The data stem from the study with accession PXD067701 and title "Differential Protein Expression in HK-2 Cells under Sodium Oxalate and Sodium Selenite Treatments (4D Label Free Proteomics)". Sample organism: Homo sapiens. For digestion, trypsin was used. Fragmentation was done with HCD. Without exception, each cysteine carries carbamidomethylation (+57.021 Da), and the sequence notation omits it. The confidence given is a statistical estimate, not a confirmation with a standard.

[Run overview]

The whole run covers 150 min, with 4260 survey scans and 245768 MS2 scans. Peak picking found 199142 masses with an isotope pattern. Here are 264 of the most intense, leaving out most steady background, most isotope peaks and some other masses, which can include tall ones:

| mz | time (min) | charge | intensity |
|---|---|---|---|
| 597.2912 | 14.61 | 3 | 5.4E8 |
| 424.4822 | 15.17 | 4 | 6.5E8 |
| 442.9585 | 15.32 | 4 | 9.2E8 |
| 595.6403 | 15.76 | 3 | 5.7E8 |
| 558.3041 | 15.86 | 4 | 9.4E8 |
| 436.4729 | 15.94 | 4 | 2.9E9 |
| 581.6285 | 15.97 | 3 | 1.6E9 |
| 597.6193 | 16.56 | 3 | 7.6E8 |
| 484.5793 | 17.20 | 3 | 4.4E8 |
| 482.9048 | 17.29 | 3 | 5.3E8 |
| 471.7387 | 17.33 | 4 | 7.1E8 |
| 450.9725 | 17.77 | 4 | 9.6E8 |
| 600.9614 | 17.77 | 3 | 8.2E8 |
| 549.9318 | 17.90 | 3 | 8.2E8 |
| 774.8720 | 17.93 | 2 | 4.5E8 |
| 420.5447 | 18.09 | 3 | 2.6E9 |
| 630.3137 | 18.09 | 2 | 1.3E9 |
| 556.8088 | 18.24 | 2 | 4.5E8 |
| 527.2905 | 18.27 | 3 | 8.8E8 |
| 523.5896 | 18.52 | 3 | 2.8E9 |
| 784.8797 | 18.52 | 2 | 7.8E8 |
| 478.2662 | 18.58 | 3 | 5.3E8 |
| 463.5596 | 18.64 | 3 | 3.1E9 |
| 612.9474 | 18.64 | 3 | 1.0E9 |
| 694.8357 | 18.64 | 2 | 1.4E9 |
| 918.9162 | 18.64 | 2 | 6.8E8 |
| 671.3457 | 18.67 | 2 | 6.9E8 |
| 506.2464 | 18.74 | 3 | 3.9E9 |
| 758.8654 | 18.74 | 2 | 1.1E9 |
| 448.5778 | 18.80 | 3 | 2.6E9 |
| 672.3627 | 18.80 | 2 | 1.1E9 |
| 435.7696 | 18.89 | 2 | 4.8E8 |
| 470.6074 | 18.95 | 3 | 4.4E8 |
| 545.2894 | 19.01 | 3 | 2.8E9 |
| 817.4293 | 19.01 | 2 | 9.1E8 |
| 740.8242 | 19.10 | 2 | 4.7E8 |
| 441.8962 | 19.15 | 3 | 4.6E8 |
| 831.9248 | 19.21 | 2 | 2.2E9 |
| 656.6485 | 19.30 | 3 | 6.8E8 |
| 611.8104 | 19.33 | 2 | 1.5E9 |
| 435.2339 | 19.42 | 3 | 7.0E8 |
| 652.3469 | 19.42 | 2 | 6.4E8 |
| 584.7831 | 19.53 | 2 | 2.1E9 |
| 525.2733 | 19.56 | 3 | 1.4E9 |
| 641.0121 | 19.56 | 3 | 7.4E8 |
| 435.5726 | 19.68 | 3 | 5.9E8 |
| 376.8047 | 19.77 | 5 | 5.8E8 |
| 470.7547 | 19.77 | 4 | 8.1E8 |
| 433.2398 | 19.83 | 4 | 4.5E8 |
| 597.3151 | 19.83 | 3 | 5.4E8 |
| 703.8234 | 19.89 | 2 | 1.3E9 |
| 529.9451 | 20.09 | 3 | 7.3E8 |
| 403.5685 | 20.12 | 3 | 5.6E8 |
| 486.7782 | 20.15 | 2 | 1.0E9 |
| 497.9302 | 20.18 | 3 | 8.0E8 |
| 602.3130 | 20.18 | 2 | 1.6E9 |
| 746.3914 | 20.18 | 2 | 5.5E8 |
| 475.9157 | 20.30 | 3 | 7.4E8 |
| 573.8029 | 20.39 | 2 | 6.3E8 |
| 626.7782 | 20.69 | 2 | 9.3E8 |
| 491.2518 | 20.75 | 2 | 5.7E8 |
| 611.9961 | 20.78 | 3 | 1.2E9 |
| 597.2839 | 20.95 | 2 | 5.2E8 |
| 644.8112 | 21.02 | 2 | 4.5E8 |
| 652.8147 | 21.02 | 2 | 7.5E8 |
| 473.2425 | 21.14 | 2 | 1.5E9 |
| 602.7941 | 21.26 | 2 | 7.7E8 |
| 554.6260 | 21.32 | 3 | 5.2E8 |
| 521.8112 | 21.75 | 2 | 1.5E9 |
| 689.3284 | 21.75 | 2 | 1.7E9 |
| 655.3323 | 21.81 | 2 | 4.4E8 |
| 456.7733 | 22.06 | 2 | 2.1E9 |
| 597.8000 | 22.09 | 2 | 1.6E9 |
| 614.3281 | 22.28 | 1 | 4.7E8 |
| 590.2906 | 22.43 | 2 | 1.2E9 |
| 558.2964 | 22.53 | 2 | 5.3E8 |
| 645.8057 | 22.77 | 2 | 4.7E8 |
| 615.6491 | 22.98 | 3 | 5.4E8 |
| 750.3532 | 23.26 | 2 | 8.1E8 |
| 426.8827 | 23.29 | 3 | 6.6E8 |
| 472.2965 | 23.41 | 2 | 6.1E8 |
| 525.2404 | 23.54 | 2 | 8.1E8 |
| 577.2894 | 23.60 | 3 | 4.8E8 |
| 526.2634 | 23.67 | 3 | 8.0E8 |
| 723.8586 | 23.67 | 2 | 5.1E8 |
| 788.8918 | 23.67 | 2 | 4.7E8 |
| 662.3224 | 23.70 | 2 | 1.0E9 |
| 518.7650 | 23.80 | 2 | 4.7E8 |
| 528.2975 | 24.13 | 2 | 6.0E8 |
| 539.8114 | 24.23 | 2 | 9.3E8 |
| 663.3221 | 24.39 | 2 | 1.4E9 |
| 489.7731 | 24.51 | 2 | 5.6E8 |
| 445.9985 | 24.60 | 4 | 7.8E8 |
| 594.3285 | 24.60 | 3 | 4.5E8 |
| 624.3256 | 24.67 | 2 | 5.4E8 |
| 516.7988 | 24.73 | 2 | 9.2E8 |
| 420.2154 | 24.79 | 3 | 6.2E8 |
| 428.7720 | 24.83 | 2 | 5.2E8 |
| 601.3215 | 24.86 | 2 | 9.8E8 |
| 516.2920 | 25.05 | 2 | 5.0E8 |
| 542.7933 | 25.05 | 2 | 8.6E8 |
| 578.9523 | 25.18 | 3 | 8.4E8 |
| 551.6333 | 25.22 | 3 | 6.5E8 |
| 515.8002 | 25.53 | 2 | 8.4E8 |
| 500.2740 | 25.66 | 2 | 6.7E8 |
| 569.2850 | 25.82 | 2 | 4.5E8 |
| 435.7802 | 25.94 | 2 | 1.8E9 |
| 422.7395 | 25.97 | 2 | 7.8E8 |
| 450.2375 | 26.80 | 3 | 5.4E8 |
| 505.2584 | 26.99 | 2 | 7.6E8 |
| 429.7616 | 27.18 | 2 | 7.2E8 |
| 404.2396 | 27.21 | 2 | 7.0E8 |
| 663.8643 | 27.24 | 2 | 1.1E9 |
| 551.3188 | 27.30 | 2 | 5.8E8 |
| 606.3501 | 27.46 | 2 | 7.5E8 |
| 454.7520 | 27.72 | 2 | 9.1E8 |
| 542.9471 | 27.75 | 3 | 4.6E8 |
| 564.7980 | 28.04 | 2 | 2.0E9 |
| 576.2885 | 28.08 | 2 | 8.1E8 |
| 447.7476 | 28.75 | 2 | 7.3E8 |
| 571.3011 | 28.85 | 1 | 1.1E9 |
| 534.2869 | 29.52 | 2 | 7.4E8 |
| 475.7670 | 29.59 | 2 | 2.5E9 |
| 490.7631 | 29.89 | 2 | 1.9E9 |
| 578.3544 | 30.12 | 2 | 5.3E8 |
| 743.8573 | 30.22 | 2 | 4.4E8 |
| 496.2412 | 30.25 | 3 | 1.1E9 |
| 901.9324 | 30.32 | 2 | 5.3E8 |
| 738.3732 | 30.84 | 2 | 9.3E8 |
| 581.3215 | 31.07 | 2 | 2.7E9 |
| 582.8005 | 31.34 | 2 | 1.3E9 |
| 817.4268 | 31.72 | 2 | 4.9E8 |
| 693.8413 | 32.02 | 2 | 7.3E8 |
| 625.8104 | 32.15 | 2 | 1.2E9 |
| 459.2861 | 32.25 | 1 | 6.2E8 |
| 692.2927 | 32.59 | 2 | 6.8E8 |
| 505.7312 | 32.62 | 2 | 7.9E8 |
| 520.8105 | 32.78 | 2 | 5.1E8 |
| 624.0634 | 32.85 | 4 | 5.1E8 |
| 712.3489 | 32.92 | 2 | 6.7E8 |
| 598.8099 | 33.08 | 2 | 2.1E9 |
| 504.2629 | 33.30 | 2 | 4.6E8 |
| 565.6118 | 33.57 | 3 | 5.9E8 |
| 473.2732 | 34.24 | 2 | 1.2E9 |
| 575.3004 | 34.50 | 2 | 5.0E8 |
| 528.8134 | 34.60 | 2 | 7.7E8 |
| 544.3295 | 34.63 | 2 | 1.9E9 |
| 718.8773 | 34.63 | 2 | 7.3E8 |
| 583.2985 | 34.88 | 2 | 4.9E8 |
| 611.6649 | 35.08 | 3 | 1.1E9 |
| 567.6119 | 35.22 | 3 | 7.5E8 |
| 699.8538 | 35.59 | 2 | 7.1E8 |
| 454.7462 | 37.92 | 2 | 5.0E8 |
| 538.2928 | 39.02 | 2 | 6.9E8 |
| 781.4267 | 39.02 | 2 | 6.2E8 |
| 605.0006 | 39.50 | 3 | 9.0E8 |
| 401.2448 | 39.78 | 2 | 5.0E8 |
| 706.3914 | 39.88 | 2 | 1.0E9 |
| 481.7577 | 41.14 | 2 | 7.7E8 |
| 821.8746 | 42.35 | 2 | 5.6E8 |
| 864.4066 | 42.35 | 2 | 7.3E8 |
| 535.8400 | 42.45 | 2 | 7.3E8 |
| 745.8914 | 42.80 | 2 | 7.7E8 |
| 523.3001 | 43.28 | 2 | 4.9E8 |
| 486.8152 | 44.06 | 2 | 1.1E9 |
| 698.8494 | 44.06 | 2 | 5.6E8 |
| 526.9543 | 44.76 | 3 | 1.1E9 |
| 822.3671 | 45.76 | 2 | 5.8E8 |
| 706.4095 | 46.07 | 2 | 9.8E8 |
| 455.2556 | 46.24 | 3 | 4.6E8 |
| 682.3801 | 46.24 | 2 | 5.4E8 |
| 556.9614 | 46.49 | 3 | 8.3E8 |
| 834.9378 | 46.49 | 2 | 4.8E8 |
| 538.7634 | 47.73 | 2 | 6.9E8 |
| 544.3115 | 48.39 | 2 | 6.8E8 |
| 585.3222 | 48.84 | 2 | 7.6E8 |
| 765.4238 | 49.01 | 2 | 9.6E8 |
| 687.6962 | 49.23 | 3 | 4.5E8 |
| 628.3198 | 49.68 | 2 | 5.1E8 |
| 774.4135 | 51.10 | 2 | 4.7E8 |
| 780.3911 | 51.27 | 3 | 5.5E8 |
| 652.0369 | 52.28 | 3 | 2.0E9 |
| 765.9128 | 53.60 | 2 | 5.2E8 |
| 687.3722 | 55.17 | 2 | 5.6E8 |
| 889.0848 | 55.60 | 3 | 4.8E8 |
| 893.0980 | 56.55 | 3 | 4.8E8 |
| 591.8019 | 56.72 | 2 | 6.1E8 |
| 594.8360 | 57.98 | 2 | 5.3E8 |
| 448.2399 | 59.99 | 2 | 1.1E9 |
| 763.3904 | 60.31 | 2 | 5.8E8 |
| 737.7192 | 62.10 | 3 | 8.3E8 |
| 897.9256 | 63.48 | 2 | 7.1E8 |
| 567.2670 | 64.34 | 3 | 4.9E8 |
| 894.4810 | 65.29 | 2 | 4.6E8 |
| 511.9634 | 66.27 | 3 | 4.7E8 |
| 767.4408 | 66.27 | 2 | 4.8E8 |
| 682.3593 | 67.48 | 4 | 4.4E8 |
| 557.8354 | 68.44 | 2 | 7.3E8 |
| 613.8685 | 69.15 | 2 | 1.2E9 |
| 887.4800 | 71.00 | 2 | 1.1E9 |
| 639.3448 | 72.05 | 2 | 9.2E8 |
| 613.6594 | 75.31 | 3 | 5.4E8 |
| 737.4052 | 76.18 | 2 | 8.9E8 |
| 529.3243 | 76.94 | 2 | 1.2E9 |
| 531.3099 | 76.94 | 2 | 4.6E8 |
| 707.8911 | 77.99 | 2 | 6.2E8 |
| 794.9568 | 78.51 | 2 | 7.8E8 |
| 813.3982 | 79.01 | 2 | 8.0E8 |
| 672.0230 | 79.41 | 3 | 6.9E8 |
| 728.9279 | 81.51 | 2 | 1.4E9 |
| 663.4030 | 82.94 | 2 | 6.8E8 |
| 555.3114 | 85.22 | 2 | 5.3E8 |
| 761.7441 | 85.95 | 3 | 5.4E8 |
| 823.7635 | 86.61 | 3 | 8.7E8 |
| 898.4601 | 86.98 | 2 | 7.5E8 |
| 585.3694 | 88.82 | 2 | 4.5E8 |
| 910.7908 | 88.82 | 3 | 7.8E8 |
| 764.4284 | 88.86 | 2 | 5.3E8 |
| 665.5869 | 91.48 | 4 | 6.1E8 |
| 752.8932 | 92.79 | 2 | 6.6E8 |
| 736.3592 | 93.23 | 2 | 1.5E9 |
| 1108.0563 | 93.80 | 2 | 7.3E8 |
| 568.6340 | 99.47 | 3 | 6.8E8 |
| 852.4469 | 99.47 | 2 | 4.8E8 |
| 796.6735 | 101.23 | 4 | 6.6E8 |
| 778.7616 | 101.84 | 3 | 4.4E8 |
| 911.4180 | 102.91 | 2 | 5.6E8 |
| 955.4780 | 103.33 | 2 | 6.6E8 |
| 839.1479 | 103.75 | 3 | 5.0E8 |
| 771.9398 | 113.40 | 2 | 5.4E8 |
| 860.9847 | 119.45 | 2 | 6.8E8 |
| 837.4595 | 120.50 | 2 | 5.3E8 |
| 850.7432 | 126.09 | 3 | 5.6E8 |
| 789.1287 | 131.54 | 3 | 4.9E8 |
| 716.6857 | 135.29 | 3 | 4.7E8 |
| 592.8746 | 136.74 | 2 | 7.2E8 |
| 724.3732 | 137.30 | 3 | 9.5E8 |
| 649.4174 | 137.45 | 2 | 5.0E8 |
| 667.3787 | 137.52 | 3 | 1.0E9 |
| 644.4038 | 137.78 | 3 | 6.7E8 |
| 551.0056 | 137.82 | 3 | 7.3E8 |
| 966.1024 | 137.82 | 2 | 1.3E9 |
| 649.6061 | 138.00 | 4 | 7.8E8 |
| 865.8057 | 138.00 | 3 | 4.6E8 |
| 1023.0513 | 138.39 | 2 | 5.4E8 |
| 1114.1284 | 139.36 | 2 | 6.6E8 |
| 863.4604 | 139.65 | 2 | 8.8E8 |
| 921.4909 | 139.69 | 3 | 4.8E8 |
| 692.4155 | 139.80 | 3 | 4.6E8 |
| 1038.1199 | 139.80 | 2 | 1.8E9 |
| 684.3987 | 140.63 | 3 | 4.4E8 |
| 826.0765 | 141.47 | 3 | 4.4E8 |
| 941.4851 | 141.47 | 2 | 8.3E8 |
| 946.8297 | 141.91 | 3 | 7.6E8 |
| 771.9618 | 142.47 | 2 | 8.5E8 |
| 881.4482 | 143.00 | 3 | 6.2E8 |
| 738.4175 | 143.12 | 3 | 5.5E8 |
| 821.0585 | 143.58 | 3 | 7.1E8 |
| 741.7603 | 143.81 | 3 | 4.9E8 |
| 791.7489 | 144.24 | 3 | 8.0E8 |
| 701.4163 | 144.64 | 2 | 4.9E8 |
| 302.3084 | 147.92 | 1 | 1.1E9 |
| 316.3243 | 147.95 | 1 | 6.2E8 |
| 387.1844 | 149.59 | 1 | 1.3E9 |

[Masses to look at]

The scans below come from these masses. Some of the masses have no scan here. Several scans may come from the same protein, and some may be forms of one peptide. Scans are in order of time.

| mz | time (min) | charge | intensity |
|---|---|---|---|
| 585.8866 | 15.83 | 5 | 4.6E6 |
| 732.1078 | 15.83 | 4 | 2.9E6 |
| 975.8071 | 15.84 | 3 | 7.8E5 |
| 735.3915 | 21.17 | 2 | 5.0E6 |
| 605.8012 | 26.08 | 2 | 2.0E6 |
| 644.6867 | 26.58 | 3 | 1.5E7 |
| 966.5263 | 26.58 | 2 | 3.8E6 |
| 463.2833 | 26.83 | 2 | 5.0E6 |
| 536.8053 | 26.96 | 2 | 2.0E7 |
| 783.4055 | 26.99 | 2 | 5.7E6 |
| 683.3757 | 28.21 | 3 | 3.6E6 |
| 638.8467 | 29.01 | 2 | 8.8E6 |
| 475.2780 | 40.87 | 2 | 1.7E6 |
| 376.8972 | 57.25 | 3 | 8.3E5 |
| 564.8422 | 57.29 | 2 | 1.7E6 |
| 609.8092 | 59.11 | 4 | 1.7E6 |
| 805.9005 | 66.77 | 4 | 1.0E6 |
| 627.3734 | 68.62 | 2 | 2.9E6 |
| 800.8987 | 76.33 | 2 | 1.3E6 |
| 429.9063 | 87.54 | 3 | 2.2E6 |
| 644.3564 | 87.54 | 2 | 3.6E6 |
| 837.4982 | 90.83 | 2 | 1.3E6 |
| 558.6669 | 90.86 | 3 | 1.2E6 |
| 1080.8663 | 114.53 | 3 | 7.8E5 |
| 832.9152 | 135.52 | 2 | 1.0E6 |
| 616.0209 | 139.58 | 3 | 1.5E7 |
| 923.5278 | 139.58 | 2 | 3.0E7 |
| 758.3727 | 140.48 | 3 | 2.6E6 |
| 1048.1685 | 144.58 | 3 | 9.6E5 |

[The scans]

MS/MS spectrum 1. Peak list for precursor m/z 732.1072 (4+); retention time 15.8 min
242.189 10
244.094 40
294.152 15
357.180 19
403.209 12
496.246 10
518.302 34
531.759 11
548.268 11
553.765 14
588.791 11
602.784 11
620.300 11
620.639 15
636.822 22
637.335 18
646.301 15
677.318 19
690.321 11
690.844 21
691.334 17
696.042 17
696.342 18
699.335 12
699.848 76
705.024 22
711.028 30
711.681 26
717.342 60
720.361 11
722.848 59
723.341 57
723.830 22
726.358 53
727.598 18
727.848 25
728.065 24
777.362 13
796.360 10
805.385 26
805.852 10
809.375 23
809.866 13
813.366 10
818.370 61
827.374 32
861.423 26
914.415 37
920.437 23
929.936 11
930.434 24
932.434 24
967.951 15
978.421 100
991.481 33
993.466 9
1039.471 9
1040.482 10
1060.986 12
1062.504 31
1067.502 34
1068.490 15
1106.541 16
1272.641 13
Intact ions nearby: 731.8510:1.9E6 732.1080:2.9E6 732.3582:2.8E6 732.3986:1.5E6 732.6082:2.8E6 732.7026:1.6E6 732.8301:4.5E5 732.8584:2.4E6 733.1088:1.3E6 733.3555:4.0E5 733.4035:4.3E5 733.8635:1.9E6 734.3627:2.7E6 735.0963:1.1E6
Peak identities:
548.268 y5+
677.318 y6+
403.209 y7++
920.437 y8+
991.481 y9+
496.246 y9++
1062.504 y10+
531.759 y10++
1272.641 y12+
636.822 y12++
861.423 y17++
929.936 y18++
620.300 y18+++
930.434 b7+
1067.502 b8+
602.784 b9++
646.301 b10++
827.374 b14++
932.434 b16++
967.951 b17++
1060.986 b19++
809.375 y16-NH3++
818.370 b14-H2O++
727.598 p-H2O++++
727.848 p-NH3++++
620.639 y18+++ isotope
Call: IREEELCHHSSSSTPLAADKESQGEK (prob. 90%)

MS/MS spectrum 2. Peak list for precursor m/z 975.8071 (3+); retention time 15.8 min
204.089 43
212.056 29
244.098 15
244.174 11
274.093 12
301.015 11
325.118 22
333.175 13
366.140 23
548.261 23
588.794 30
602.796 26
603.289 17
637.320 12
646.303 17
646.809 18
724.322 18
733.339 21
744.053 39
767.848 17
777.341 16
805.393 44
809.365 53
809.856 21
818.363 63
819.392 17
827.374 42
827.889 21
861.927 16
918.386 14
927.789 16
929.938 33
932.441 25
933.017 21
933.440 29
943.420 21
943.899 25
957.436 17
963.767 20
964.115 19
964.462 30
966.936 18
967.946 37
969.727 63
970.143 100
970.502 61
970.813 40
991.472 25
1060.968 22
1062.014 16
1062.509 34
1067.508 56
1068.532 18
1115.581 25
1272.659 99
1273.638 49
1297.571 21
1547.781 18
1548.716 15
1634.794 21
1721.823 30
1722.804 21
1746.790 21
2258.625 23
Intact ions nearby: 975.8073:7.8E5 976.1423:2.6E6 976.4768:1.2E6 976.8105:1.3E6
The same neutral mass as scan 1, in a different charge state and at about the same time. Recurring here: that scan's b16++, b17++, b19++, y5+, y9+, y10+, y12+ and y18++.
Peak identities:
333.175 y3+
548.261 y5+
805.393 y7+
991.472 y9+
1062.509 y10+
1272.659 y12+
1547.781 y15+
1634.794 y16+
1721.823 y17+
929.938 y18++
1067.508 b8+
646.303 b10++
733.339 b12++
827.374 b14++
932.441 b16++
967.946 b17++
1060.968 b19++
724.322 b12-H2O++
767.848 b13-H2O++
818.363 b14-H2O++
646.809 b10++ isotope
Call: IREEELCHHSSSSTPLAADKESQGEK (prob. 90%)

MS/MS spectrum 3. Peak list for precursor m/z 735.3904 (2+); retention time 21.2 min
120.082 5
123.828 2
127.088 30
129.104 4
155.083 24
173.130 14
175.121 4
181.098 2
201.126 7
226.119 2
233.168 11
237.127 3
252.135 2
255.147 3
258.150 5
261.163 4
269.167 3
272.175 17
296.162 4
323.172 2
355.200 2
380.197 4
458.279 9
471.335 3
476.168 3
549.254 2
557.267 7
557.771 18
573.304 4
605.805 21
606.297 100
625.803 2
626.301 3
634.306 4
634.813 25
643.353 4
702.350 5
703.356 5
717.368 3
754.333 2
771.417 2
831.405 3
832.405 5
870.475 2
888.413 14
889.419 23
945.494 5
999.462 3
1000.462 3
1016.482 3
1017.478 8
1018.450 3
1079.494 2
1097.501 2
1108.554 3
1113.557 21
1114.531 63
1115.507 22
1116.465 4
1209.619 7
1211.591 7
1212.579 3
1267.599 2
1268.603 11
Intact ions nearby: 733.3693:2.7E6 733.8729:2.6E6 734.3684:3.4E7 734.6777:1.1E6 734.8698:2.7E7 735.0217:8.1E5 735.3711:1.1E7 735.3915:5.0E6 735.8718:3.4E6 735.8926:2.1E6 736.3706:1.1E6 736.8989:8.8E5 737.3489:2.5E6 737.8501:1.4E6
Peak identities:
471.335 y4+
945.494 y8+
1108.554 y9+
1209.619 y10+
261.163 b2+
999.462 b8+
129.104 y1-H2O+
233.168 a2+
120.082 imm F
1000.462 b8+ isotope
Call: FITYTDEEPVKK (prob. 55%)

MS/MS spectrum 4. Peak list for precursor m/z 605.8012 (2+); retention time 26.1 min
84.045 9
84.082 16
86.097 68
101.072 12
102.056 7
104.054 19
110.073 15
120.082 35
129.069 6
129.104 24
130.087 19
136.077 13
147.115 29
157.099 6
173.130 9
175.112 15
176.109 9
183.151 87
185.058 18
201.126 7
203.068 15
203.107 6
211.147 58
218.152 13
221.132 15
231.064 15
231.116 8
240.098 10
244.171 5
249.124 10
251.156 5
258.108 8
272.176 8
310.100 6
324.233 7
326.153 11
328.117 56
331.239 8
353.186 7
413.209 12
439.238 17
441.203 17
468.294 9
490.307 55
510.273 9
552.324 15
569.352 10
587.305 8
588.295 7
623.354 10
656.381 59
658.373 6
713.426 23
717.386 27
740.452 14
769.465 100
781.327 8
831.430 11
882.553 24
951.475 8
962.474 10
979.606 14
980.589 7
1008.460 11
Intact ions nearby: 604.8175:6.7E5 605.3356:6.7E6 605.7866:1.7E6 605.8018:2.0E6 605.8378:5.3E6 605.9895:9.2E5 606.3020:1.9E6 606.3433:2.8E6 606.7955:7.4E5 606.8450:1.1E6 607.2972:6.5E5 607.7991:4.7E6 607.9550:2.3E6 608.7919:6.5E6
Peak identities:
147.115 y1+
717.386 y7+
831.430 y8+
962.474 y9+
249.124 b2+
129.104 y1-H2O+
130.087 y1-NH3+
231.116 b2-H2O+
221.132 a2+
84.045 imm E-H2O
84.082 imm K-NH3
86.097 imm L/I
102.056 imm E
104.054 imm M
120.082 imm F
Call: FTMNPSSEGLK (prob. 80%)

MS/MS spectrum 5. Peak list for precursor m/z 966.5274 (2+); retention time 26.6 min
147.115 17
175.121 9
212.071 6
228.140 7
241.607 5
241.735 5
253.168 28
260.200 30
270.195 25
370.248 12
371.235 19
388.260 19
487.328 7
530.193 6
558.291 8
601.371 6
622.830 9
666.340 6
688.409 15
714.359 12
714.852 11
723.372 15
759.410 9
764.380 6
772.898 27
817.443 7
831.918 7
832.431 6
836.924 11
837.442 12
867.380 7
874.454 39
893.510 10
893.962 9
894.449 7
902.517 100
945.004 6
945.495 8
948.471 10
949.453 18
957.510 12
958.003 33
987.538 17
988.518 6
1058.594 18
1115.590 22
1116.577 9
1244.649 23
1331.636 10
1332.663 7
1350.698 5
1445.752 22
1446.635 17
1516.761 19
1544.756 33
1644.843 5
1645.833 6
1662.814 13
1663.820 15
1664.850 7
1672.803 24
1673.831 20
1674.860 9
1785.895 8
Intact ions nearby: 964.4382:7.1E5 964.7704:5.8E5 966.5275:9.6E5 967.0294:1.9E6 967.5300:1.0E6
Peak identities:
147.115 y1+
260.200 y2+
388.260 y3+
487.328 y4+
601.371 y5+
688.409 y6+
817.443 y7+
945.495 y8+
1058.594 y9+
1662.814 y14+
831.918 y14++
270.195 b2+
759.410 b6+
874.454 b7+
987.538 b8+
1115.590 b9+
558.291 b9++
1244.649 b10+
622.830 b10++
1331.636 b11+
666.340 b11++
723.372 b12++
1544.756 b13+
772.898 b13++
1672.803 b14+
836.924 b14++
1785.895 b15+
370.248 y3-H2O+
371.235 y3-NH3+
1644.843 y14-H2O+
1645.833 y14-NH3+
253.168 b2-NH3+
714.359 b12-H2O++
714.852 b12-NH3++
764.380 b13-NH3++
957.510 p-H2O++
958.003 p-NH3++
1663.820 y14+ isotope
Call: LRPQTYDLQESNVQLK (prob. 99%)

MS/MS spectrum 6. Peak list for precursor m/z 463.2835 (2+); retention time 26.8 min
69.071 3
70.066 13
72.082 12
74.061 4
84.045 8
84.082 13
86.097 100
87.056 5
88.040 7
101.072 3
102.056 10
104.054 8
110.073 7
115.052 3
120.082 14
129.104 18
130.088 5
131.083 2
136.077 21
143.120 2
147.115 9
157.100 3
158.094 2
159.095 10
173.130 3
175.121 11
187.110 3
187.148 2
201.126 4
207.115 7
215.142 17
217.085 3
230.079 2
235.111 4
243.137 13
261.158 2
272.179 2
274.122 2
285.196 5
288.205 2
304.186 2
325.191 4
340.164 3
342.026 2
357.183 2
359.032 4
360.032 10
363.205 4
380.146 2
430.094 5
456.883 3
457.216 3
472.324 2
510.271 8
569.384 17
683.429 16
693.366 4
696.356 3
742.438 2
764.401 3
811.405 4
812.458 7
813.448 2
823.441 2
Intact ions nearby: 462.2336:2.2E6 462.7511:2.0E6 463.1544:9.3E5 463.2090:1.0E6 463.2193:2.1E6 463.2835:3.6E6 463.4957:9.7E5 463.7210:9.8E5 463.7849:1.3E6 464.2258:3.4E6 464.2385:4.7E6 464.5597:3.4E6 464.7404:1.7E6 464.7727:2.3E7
Peak identities:
175.121 y1+
288.205 y2+
569.384 y5+
285.196 y5++
683.429 y6+
243.137 b2+
357.183 b3+
158.094 y1-NH3+
215.142 a2+
70.066 imm P
84.045 imm E-H2O
86.097 imm L/I
87.056 imm N
102.056 imm E
Call: IENPALLR (prob. 98%)

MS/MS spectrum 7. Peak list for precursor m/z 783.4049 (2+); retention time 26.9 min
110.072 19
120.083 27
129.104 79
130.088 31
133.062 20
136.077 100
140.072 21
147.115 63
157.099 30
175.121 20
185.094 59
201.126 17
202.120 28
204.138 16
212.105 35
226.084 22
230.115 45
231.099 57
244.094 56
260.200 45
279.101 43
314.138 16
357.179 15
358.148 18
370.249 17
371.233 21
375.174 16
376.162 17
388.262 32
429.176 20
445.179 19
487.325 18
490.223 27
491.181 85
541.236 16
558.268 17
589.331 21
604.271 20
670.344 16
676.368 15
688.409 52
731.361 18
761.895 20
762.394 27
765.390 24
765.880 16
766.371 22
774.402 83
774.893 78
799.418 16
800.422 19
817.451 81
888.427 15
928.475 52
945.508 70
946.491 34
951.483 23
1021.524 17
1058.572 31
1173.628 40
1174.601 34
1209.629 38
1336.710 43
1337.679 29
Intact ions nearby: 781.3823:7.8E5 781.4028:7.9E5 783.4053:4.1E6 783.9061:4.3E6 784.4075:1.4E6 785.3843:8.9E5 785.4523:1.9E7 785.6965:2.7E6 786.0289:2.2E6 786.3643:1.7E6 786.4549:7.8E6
Against scan 5, the neutral mass is about 366.24 Da lighter. The peaks in common include that scan's y1+, y2+, y3+, y4+, y6+, y7+, y8+ and y9+.
Peak identities:
147.115 y1+
260.200 y2+
388.262 y3+
487.325 y4+
688.409 y6+
817.451 y7+
945.508 y8+
1058.572 y9+
1173.628 y10+
1336.710 y11+
230.115 b2+
129.104 y1-H2O+
130.088 y1-NH3+
370.249 y3-H2O+
371.233 y3-NH3+
800.422 y7-NH3+
928.475 y8-NH3+
212.105 b2-H2O+
375.174 b3-H2O+
376.162 b3-NH3+
491.181 b4-NH3+
604.271 b5-NH3+
202.120 a2+
774.402 p-H2O++
774.893 p-NH3++
279.101 int YD
357.179 int DLQ
136.077 imm Y
Call: QTYDLQESNVQLK (prob. 99%)

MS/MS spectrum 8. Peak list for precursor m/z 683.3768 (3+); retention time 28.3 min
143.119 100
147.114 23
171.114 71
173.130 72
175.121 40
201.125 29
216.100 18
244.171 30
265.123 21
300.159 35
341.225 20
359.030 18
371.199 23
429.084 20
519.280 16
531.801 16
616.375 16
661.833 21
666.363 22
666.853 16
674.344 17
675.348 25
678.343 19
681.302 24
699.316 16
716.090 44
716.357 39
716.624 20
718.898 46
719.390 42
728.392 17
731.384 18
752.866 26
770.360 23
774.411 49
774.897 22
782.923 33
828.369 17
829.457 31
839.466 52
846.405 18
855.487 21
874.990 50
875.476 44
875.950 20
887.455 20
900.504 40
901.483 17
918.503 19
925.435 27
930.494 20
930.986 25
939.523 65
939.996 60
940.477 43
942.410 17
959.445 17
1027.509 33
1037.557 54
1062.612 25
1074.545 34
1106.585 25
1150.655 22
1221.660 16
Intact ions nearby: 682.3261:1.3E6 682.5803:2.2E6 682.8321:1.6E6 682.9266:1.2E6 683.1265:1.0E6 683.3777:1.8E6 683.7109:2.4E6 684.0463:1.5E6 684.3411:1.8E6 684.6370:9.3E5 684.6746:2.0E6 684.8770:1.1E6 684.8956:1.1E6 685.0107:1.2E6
Peak identities:
175.121 y1+
728.392 y6+
829.457 y7+
900.504 y8+
1037.557 y9+
519.280 y9++
1150.655 y10+
1221.660 y11+
718.898 y13++
782.923 y14++
839.466 y15++
874.990 y16++
939.523 y17++
171.114 b2+
300.159 b3+
371.199 b4+
666.363 y12-H2O++
666.853 y12-NH3++
774.411 y14-NH3++
930.494 y17-H2O++
930.986 y17-NH3++
143.119 a2+
216.100 int QS
Call: AVEALQSQALHATSQQPLR (prob. 99%)

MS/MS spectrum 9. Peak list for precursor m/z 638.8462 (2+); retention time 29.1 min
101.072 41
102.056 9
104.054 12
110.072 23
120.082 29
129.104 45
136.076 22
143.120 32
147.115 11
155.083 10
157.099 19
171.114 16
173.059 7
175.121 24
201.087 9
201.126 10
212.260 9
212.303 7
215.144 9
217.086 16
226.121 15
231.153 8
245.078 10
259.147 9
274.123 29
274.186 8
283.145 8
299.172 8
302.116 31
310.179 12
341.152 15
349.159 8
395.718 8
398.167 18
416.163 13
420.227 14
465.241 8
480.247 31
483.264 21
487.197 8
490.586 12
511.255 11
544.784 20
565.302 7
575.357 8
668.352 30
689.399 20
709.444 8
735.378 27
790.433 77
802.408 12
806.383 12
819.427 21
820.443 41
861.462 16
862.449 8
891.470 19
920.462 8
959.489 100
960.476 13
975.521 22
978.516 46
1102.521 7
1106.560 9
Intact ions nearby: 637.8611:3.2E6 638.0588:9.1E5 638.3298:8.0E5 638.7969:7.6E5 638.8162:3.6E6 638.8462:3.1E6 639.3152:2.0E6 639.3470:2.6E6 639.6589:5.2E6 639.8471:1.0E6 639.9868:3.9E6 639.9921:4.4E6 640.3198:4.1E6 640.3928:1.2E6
Peak identities:
175.121 y1+
274.186 y2+
575.357 y5+
689.399 y6+
820.443 y7+
891.470 y8+
978.516 y9+
1106.560 y10+
171.114 b2+
299.172 b3+
544.784 y10-H2O++
143.120 a2+
101.072 imm Q
104.054 imm M
Call: GIQSAMNTSIVR (prob. 99%)

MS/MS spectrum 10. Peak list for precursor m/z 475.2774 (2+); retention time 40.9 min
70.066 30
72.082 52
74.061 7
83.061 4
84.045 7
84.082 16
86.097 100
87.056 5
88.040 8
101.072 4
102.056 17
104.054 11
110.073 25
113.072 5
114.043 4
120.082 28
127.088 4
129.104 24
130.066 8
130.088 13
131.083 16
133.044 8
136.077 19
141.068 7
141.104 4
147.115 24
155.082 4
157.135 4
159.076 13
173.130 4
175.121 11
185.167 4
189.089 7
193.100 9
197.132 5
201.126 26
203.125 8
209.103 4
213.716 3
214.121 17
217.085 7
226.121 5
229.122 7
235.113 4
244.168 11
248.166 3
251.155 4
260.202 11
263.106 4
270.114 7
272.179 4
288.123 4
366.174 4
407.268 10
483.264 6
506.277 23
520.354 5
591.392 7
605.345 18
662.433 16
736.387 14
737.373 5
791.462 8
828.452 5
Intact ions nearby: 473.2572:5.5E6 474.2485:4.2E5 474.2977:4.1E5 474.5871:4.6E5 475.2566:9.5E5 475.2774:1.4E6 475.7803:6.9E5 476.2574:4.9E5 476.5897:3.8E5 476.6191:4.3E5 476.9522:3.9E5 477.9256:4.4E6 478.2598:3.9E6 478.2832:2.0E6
Peak identities:
147.115 y1+
260.202 y2+
407.268 y3+
520.354 y4+
591.392 y5+
662.433 y6+
791.462 y7+
159.076 b2+
288.123 b3+
129.104 y1-H2O+
130.088 y1-NH3+
141.068 b2-H2O+
270.114 b3-H2O+
131.083 a2+
84.045 imm E-H2O
84.082 imm K-NH3
86.097 imm L/I
102.056 imm E
120.082 imm F
Call: ASEAALFLK (prob. 99%)

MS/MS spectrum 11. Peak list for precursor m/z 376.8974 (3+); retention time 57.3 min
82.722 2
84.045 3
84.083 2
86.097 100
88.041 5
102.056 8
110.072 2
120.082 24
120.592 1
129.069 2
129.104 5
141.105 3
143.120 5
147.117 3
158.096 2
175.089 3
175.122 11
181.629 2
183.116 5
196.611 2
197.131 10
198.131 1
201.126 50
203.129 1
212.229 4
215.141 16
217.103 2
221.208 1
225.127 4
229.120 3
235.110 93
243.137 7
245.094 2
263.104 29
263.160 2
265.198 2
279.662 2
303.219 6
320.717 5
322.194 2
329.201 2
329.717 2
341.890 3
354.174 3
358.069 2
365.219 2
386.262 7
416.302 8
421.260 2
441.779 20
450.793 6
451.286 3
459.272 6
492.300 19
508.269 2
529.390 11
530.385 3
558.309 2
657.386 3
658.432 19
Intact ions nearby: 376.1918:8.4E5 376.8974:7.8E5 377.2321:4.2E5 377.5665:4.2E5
Peak identities:
175.122 y1+
303.219 y2+
416.302 y3+
529.390 y4+
265.198 y4++
658.432 y5+
329.717 y5++
386.262 y6++
450.793 y7++
229.120 b2+
158.096 y1-NH3+
320.717 y5-H2O++
441.779 y7-H2O++
88.041 a1+
201.126 a2+
215.141 int LE-CO
225.127 int LE-H2O
243.137 int LE
84.045 imm E-H2O
84.083 imm K-NH3
86.097 imm L/I
102.056 imm E
Call: DLEIELLKR (prob. 99%)

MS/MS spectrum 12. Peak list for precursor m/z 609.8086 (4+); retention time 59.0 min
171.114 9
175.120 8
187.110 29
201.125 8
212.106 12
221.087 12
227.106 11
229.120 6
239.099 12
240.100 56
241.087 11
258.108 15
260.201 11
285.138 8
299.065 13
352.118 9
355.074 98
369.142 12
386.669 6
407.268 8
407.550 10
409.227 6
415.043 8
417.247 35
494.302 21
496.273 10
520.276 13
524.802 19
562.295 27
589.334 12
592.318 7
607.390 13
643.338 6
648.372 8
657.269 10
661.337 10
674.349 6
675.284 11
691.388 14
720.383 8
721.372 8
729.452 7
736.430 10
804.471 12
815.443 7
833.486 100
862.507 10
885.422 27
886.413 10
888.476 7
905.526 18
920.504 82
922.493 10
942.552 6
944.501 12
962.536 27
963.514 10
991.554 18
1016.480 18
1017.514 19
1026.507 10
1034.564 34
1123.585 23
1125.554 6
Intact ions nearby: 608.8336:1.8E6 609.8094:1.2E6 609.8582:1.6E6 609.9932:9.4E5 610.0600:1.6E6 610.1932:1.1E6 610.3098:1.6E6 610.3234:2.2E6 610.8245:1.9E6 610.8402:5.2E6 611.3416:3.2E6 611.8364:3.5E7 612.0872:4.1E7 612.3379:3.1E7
Peak identities:
175.120 y1+
1026.507 y9+
1123.585 y10+
562.295 y10++
407.550 y11+++
661.337 y12++
285.138 b2+
675.284 b6+
386.669 b7++
885.422 b8+
1016.480 b9+
657.269 b6-H2O+
Call: FHDTSSPLMVTPPSAEAHWAVR (prob. 90%)

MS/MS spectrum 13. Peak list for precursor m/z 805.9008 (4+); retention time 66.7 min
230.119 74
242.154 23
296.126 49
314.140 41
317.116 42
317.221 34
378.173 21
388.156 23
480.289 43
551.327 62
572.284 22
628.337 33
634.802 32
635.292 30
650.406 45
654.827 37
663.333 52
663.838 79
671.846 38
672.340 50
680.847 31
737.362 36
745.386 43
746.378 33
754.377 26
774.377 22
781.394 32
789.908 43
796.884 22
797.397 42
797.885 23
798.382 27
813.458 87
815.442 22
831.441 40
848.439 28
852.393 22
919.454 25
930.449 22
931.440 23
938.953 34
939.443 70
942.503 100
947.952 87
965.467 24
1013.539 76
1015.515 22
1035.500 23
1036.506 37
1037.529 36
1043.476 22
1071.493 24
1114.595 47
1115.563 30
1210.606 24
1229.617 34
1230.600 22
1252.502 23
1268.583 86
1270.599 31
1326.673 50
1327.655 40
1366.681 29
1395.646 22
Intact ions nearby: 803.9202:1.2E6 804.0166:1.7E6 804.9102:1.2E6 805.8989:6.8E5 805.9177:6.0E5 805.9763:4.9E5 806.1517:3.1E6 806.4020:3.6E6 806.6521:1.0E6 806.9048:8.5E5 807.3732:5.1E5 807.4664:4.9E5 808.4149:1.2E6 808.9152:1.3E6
Peak identities:
317.221 y3+
480.289 y4+
551.327 y5+
650.406 y6+
813.458 y7+
942.503 y8+
1013.539 y9+
1114.595 y10+
1229.617 y11+
1326.673 y12+
663.838 y12++
242.154 b2+
680.847 b12++
754.377 b13++
789.908 b14++
947.952 b18++
654.827 y12-H2O++
965.467 y19-H2O++
797.397 b7-NH3+
572.284 b10-NH3++
628.337 b11-H2O++
671.846 b12-H2O++
672.340 b12-NH3++
745.386 b13-H2O++
781.394 b14-NH3++
938.953 b18-H2O++
939.443 b18-NH3++
296.126 int PDT-H2O
314.140 int PDT
Call: QIIANHHMQSISFASGGDPDTAEYVAYVAK (prob. 90%)

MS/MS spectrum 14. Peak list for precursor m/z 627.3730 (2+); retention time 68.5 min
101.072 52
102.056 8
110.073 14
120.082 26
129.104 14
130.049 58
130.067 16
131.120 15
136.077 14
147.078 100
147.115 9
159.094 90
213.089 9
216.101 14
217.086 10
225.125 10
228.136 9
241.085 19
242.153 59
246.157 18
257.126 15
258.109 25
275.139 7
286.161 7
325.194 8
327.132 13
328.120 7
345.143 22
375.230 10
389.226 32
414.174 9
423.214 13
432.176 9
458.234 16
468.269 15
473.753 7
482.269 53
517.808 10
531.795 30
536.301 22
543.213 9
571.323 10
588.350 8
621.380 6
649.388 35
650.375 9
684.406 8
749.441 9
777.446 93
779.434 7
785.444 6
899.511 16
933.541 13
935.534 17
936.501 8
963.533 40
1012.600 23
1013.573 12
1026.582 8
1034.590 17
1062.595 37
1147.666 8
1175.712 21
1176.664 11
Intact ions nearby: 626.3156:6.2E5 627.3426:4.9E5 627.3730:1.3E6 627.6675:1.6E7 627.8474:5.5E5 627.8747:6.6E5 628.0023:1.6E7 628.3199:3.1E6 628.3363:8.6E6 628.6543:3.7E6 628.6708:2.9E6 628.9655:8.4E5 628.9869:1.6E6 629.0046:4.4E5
Peak identities:
246.157 y2+
458.234 y4+
571.323 y5+
286.161 y5++
684.406 y6+
785.444 y7+
899.511 y8+
242.153 b2+
225.125 b2-NH3+
1062.595 b10-NH3+
101.072 imm Q
Call: IQLNTILPDAR (prob. 90%)

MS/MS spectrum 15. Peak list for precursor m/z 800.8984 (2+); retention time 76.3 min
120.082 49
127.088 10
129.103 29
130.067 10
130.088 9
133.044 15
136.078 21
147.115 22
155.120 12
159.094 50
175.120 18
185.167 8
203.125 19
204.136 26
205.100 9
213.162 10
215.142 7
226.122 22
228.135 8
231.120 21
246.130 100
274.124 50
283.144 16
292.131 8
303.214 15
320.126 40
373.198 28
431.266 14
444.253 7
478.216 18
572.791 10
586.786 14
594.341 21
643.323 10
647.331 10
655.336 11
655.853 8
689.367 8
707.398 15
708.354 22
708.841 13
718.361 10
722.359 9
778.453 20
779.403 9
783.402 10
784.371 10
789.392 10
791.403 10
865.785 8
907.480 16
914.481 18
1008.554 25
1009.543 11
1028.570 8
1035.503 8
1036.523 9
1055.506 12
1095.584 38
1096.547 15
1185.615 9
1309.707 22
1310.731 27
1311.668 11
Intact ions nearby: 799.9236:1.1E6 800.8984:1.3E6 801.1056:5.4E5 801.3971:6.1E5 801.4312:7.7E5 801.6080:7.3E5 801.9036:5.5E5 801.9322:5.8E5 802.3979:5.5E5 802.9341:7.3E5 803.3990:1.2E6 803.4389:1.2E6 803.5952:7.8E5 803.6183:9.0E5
Peak identities:
147.115 y1+
204.136 y2+
431.266 y4+
594.341 y5+
707.398 y6+
778.453 y7+
907.480 y8+
1008.554 y9+
1095.584 y10+
205.100 b2+
320.126 b3+
129.103 y1-H2O+
130.088 y1-NH3+
718.361 y13-H2O++
292.131 a3+
120.082 imm F
136.078 imm Y
159.094 imm W
Call: FGDWSTEALYQVGK (prob. 99%)

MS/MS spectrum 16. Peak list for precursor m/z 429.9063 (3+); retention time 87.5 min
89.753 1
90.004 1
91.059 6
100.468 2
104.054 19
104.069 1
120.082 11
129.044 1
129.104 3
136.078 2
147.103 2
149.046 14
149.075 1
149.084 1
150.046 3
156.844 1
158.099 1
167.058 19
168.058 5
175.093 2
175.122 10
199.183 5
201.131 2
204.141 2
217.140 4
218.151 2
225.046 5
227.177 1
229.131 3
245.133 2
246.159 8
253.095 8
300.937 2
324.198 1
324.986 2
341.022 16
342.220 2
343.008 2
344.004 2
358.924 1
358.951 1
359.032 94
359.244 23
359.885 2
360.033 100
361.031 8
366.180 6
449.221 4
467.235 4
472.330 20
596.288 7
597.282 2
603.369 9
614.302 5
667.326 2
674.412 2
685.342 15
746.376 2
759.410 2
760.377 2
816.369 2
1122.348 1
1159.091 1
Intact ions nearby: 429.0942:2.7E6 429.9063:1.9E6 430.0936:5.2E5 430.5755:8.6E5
Peak identities:
175.122 y1+
246.159 y2+
359.244 y3+
472.330 y4+
603.369 y5+
674.412 y6+
253.095 b2+
366.180 b3+
467.235 b4+
614.302 b5+
685.342 b6+
816.369 b7+
229.131 y2-NH3+
342.220 y3-NH3+
449.221 b4-H2O+
596.288 b5-H2O+
667.326 b6-H2O+
104.054 imm M
120.082 imm F
Call: DHITFAMLLAR (prob. 99%)

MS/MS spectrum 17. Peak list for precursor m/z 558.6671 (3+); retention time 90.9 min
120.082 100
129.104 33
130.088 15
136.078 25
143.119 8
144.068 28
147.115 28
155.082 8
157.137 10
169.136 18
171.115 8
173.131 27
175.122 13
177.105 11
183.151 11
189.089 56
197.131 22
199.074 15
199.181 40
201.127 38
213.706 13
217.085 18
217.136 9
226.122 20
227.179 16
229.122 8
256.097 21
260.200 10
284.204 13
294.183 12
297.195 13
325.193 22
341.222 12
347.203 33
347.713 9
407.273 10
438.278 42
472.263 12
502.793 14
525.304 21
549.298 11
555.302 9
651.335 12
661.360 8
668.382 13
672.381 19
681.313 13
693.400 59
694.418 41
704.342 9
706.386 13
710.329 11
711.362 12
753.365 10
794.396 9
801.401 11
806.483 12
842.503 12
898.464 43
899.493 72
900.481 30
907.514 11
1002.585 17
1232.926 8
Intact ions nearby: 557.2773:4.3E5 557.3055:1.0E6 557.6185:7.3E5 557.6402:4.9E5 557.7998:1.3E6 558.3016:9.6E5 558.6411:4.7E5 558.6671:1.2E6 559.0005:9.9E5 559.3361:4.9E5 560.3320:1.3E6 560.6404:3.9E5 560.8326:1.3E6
Peak identities:
147.115 y1+
341.222 y3+
171.115 y3++
438.278 y4+
525.304 y5+
693.400 y7+
347.203 y7++
806.483 y8+
201.127 b2+
672.381 b7+
129.104 y1-H2O+
130.088 y1-NH3+
555.302 b6-H2O+
173.131 a2+
226.122 int PGA
325.193 int PGAV
407.273 int PVLP
120.082 imm F
Call: TVFPGAVPVLPASPPPK (prob. 99%)

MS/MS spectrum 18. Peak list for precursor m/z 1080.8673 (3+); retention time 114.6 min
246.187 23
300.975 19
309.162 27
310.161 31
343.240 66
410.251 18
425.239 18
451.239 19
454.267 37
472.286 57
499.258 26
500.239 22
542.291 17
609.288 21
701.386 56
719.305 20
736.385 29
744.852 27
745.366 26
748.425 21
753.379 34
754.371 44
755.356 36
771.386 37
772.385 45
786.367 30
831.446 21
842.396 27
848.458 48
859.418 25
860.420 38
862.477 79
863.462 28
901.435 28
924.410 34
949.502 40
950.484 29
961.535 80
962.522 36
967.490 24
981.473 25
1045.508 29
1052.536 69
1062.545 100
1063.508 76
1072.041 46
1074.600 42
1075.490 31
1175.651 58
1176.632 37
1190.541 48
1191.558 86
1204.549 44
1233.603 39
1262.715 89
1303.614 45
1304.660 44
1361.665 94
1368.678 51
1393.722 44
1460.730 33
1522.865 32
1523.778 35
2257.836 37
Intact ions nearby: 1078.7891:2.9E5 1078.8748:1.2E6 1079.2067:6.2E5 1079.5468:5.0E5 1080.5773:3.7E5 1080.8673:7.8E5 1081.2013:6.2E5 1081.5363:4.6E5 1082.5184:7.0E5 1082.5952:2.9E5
Peak identities:
246.187 y2+
343.240 y3+
472.286 y4+
748.425 y6+
862.477 y7+
961.535 y8+
1074.600 y9+
1175.651 y10+
1262.715 y11+
1393.722 y12+
901.435 b9+
1075.490 b11+
1204.549 b12+
1303.614 b13+
744.852 b15++
924.410 b18++
454.267 y4-H2O+
753.379 y13-NH3++
410.251 b4-H2O+
786.367 b16-H2O++
Call: KPTTDEGTASSEVNATEEMSTLVNYIEPVK (prob. 90%)

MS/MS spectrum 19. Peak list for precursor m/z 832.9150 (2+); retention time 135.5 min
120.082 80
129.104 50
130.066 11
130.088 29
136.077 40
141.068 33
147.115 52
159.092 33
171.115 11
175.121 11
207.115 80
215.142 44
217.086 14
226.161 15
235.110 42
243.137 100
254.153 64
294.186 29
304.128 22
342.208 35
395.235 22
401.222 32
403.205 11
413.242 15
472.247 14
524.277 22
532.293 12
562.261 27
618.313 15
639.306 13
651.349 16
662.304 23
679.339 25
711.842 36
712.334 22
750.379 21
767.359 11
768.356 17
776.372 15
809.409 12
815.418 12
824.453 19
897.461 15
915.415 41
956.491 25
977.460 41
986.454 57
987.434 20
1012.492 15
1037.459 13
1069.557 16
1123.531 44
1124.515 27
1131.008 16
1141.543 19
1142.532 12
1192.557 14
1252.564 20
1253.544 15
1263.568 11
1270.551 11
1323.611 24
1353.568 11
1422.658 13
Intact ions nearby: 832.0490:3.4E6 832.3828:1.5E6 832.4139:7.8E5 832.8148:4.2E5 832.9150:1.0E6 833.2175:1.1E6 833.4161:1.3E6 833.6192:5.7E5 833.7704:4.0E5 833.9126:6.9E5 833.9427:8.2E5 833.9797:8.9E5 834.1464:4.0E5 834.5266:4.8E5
Peak identities: no ion series assigned
Call: no reliable match

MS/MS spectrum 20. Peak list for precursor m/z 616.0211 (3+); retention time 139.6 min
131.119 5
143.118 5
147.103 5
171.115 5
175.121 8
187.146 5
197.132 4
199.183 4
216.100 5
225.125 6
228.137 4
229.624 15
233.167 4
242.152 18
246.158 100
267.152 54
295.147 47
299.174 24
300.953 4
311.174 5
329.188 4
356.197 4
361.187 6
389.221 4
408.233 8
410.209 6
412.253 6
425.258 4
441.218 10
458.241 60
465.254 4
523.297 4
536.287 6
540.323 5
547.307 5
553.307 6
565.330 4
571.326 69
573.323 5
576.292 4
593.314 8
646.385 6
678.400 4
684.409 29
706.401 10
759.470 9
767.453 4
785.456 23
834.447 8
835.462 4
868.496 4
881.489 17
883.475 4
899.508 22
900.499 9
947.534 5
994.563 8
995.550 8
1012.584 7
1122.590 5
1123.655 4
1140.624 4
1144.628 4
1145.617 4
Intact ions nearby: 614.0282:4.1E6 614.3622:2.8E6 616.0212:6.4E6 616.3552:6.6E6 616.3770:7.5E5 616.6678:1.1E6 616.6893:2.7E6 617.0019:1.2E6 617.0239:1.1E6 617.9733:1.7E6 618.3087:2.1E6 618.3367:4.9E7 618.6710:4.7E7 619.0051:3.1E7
Compared with scan 14, this peptide measures about 592.31 Da heavier. Recurring here: that scan's y2+, y4+, y5+, y6+, y7+ and y8+.
Peak identities:
175.121 y1+
246.158 y2+
361.187 y3+
458.241 y4+
229.624 y4++
571.326 y5+
684.409 y6+
785.456 y7+
899.508 y8+
1012.584 y9+
295.147 b2+
408.233 b3+
536.287 b4+
593.314 b5+
706.401 b6+
947.534 b8+
441.218 y4-NH3+
767.453 y7-H2O+
881.489 y8-H2O+
576.292 b5-NH3+
1144.628 b10-H2O+
1145.617 b10-NH3+
267.152 a2+
678.400 a6+
143.118 int GI-CO
171.115 int GI
216.100 int NT
228.137 int LN
242.152 int LQ
299.174 int LQG
311.174 int LNT-H2O
329.188 int LNT
356.197 int QLN
389.221 int FLQ
Call: FFLQGIQLNTILPDAR (prob. 99%)

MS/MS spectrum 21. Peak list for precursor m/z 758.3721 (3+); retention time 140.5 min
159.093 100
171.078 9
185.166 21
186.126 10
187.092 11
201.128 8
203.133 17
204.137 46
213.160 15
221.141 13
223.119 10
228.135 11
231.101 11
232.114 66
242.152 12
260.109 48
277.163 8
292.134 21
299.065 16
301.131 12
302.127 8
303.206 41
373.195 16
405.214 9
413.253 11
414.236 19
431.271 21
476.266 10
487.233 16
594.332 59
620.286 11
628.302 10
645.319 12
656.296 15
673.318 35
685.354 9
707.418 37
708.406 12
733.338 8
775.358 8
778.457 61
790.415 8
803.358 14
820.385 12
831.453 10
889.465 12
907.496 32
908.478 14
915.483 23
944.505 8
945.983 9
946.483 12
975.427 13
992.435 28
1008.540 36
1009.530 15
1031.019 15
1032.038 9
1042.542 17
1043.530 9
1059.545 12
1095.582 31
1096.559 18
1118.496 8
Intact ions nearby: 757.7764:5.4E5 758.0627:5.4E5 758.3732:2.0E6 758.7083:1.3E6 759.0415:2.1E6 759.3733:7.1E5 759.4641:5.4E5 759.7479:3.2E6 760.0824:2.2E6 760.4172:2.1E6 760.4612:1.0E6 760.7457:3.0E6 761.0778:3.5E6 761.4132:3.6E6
Against scan 15, this peptide measures about 672.31 Da heavier. Shared peaks include scan 15's y2+, y4+, y5+, y7+, y8+, y9+ and y10+. Shifted by that mass: scan 15's b3+ to 992.435 (b8+ here).
Peak identities:
204.137 y2+
303.206 y3+
431.271 y4+
594.332 y5+
707.418 y6+
778.457 y7+
907.496 y8+
1008.540 y9+
1095.582 y10+
260.109 b2+
373.195 b3+
487.233 b4+
673.318 b5+
820.385 b6+
992.435 b8+
186.126 y2-H2O+
413.253 y4-H2O+
414.236 y4-NH3+
656.296 b5-NH3+
803.358 b6-NH3+
975.427 b8-NH3+
232.114 a2+
185.166 int VL-CO
213.160 int VL
228.135 int LN
231.101 int TE
292.134 int YQ
301.131 int NW
159.093 imm W
Call: CVLNWFGDWSTEALYQVGK (prob. 99%)

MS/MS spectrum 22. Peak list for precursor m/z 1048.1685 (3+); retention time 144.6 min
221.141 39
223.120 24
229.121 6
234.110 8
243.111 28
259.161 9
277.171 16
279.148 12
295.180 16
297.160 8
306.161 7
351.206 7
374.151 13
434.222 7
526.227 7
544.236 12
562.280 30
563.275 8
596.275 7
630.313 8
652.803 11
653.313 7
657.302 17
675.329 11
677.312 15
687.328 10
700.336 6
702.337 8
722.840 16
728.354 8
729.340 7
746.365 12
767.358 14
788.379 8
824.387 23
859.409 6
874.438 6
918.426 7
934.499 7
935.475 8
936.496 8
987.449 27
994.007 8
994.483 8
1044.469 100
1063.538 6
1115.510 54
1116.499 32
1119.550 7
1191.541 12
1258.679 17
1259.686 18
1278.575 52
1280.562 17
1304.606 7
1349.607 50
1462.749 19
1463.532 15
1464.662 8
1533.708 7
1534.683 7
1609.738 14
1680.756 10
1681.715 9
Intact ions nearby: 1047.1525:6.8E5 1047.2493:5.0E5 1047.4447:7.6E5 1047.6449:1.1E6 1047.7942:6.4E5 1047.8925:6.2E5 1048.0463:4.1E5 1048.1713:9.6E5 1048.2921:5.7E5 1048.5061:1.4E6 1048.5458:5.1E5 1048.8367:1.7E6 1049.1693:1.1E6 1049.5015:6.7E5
Peak identities:
306.161 y2+
434.222 y3+
562.280 y4+
677.312 y5+
824.387 y6+
987.449 y7+
1044.469 y8+
1115.510 y9+
1278.575 y10+
1349.607 y11+
1609.738 y13+
243.111 b2+
374.151 b3+
675.329 b6+
746.365 b7+
1191.541 b11+
1304.606 b12+
1533.708 b15+
1680.756 b16+
722.840 y12-H2O++
657.302 b6-H2O+
728.354 b7-H2O+
729.340 b7-NH3+
Call: NQMSTIAGDCLLSAAFIAYAGYFDQQMR (prob. 99%)

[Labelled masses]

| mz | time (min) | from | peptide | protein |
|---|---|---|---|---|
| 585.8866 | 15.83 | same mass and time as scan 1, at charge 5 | IREEELCHHSSSSTPLAADKESQGEK | POM121C |
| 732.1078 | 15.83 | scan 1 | IREEELCHHSSSSTPLAADKESQGEK | POM121C |
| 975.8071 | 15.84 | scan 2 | IREEELCHHSSSSTPLAADKESQGEK | POM121C |
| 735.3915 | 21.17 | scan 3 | FITYTDEEPVKK (uncertain) | HNRNPDL, if the peptide is right |
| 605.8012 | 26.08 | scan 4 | FTMNPSSEGLK (uncertain) | DYNC1H1, if the peptide is right |
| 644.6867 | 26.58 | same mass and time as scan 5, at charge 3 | LRPQTYDLQESNVQLK | SEPTIN8 |
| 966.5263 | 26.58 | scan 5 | LRPQTYDLQESNVQLK | SEPTIN8 |
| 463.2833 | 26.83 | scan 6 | IENPALLR | NDUFB4 |
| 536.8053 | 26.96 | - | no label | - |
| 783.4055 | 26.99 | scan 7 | QTYDLQESNVQLK | SEPTIN8 |
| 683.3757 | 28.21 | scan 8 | AVEALQSQALHATSQQPLR | SEPTIN8 |
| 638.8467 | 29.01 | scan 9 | GIQSAMNTSIVR | DNAJC11 |
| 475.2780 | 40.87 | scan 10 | ASEAALFLK | EPS15L1 |
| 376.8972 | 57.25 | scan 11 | DLEIELLKR | FAM107B |
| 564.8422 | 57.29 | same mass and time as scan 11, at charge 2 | DLEIELLKR | FAM107B |
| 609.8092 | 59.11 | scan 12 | FHDTSSPLMVTPPSAEAHWAVR | EPS15L1 |
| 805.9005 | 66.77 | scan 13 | QIIANHHMQSISFASGGDPDTAEYVAYVAK | SHC1 |
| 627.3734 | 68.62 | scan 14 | IQLNTILPDAR | LAMP1 |
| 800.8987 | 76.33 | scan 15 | FGDWSTEALYQVGK | DYNC1H1 |
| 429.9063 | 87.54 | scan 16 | DHITFAMLLAR | DYNC1H1 |
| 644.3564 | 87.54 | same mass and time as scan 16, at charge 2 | DHITFAMLLAR | DYNC1H1 |
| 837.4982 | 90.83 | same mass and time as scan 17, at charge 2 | TVFPGAVPVLPASPPPK | EPS15L1 |
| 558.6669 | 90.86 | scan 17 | TVFPGAVPVLPASPPPK | EPS15L1 |
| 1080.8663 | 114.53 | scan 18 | KPTTDEGTASSEVNATEEMSTLVNYIEPVK | PLCB3 |
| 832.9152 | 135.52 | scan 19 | no label | - |
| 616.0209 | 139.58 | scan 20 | FFLQGIQLNTILPDAR | LAMP1 |
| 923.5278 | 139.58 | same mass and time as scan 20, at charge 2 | FFLQGIQLNTILPDAR | LAMP1 |
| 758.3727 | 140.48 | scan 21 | CVLNWFGDWSTEALYQVGK | DYNC1H1 |
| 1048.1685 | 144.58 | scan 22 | NQMSTIAGDCLLSAAFIAYAGYFDQQMR | DYNC1H1 |

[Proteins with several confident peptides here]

- Scans 5, 7 and 8: 3 peptides of Septin-8 (SEPTIN8, Q92599). These scans cover residues 83-98 and 404-422 of its 483 residues.
- Scans 10, 12 and 17: 3 peptides of Epidermal growth factor receptor substrate 15-like 1 (EPS15L1, Q9UBC2). These scans cover residues 36-44, 103-124 and 217-233 of its 864 residues.
- Scans 14 and 20: 2 peptides of Lysosome-associated membrane glycoprotein 1 (LAMP1, P11279). These scans cover residues 299-314 of its 417 residues.
- Scans 15, 16, 21 and 22: 4 peptides of Cytoplasmic dynein 1 heavy chain 1 (DYNC1H1, Q14204). These scans cover residues 3089-3107, 3498-3525 and 3879-3889 of its 4646 residues. Scan 4 may belong here too.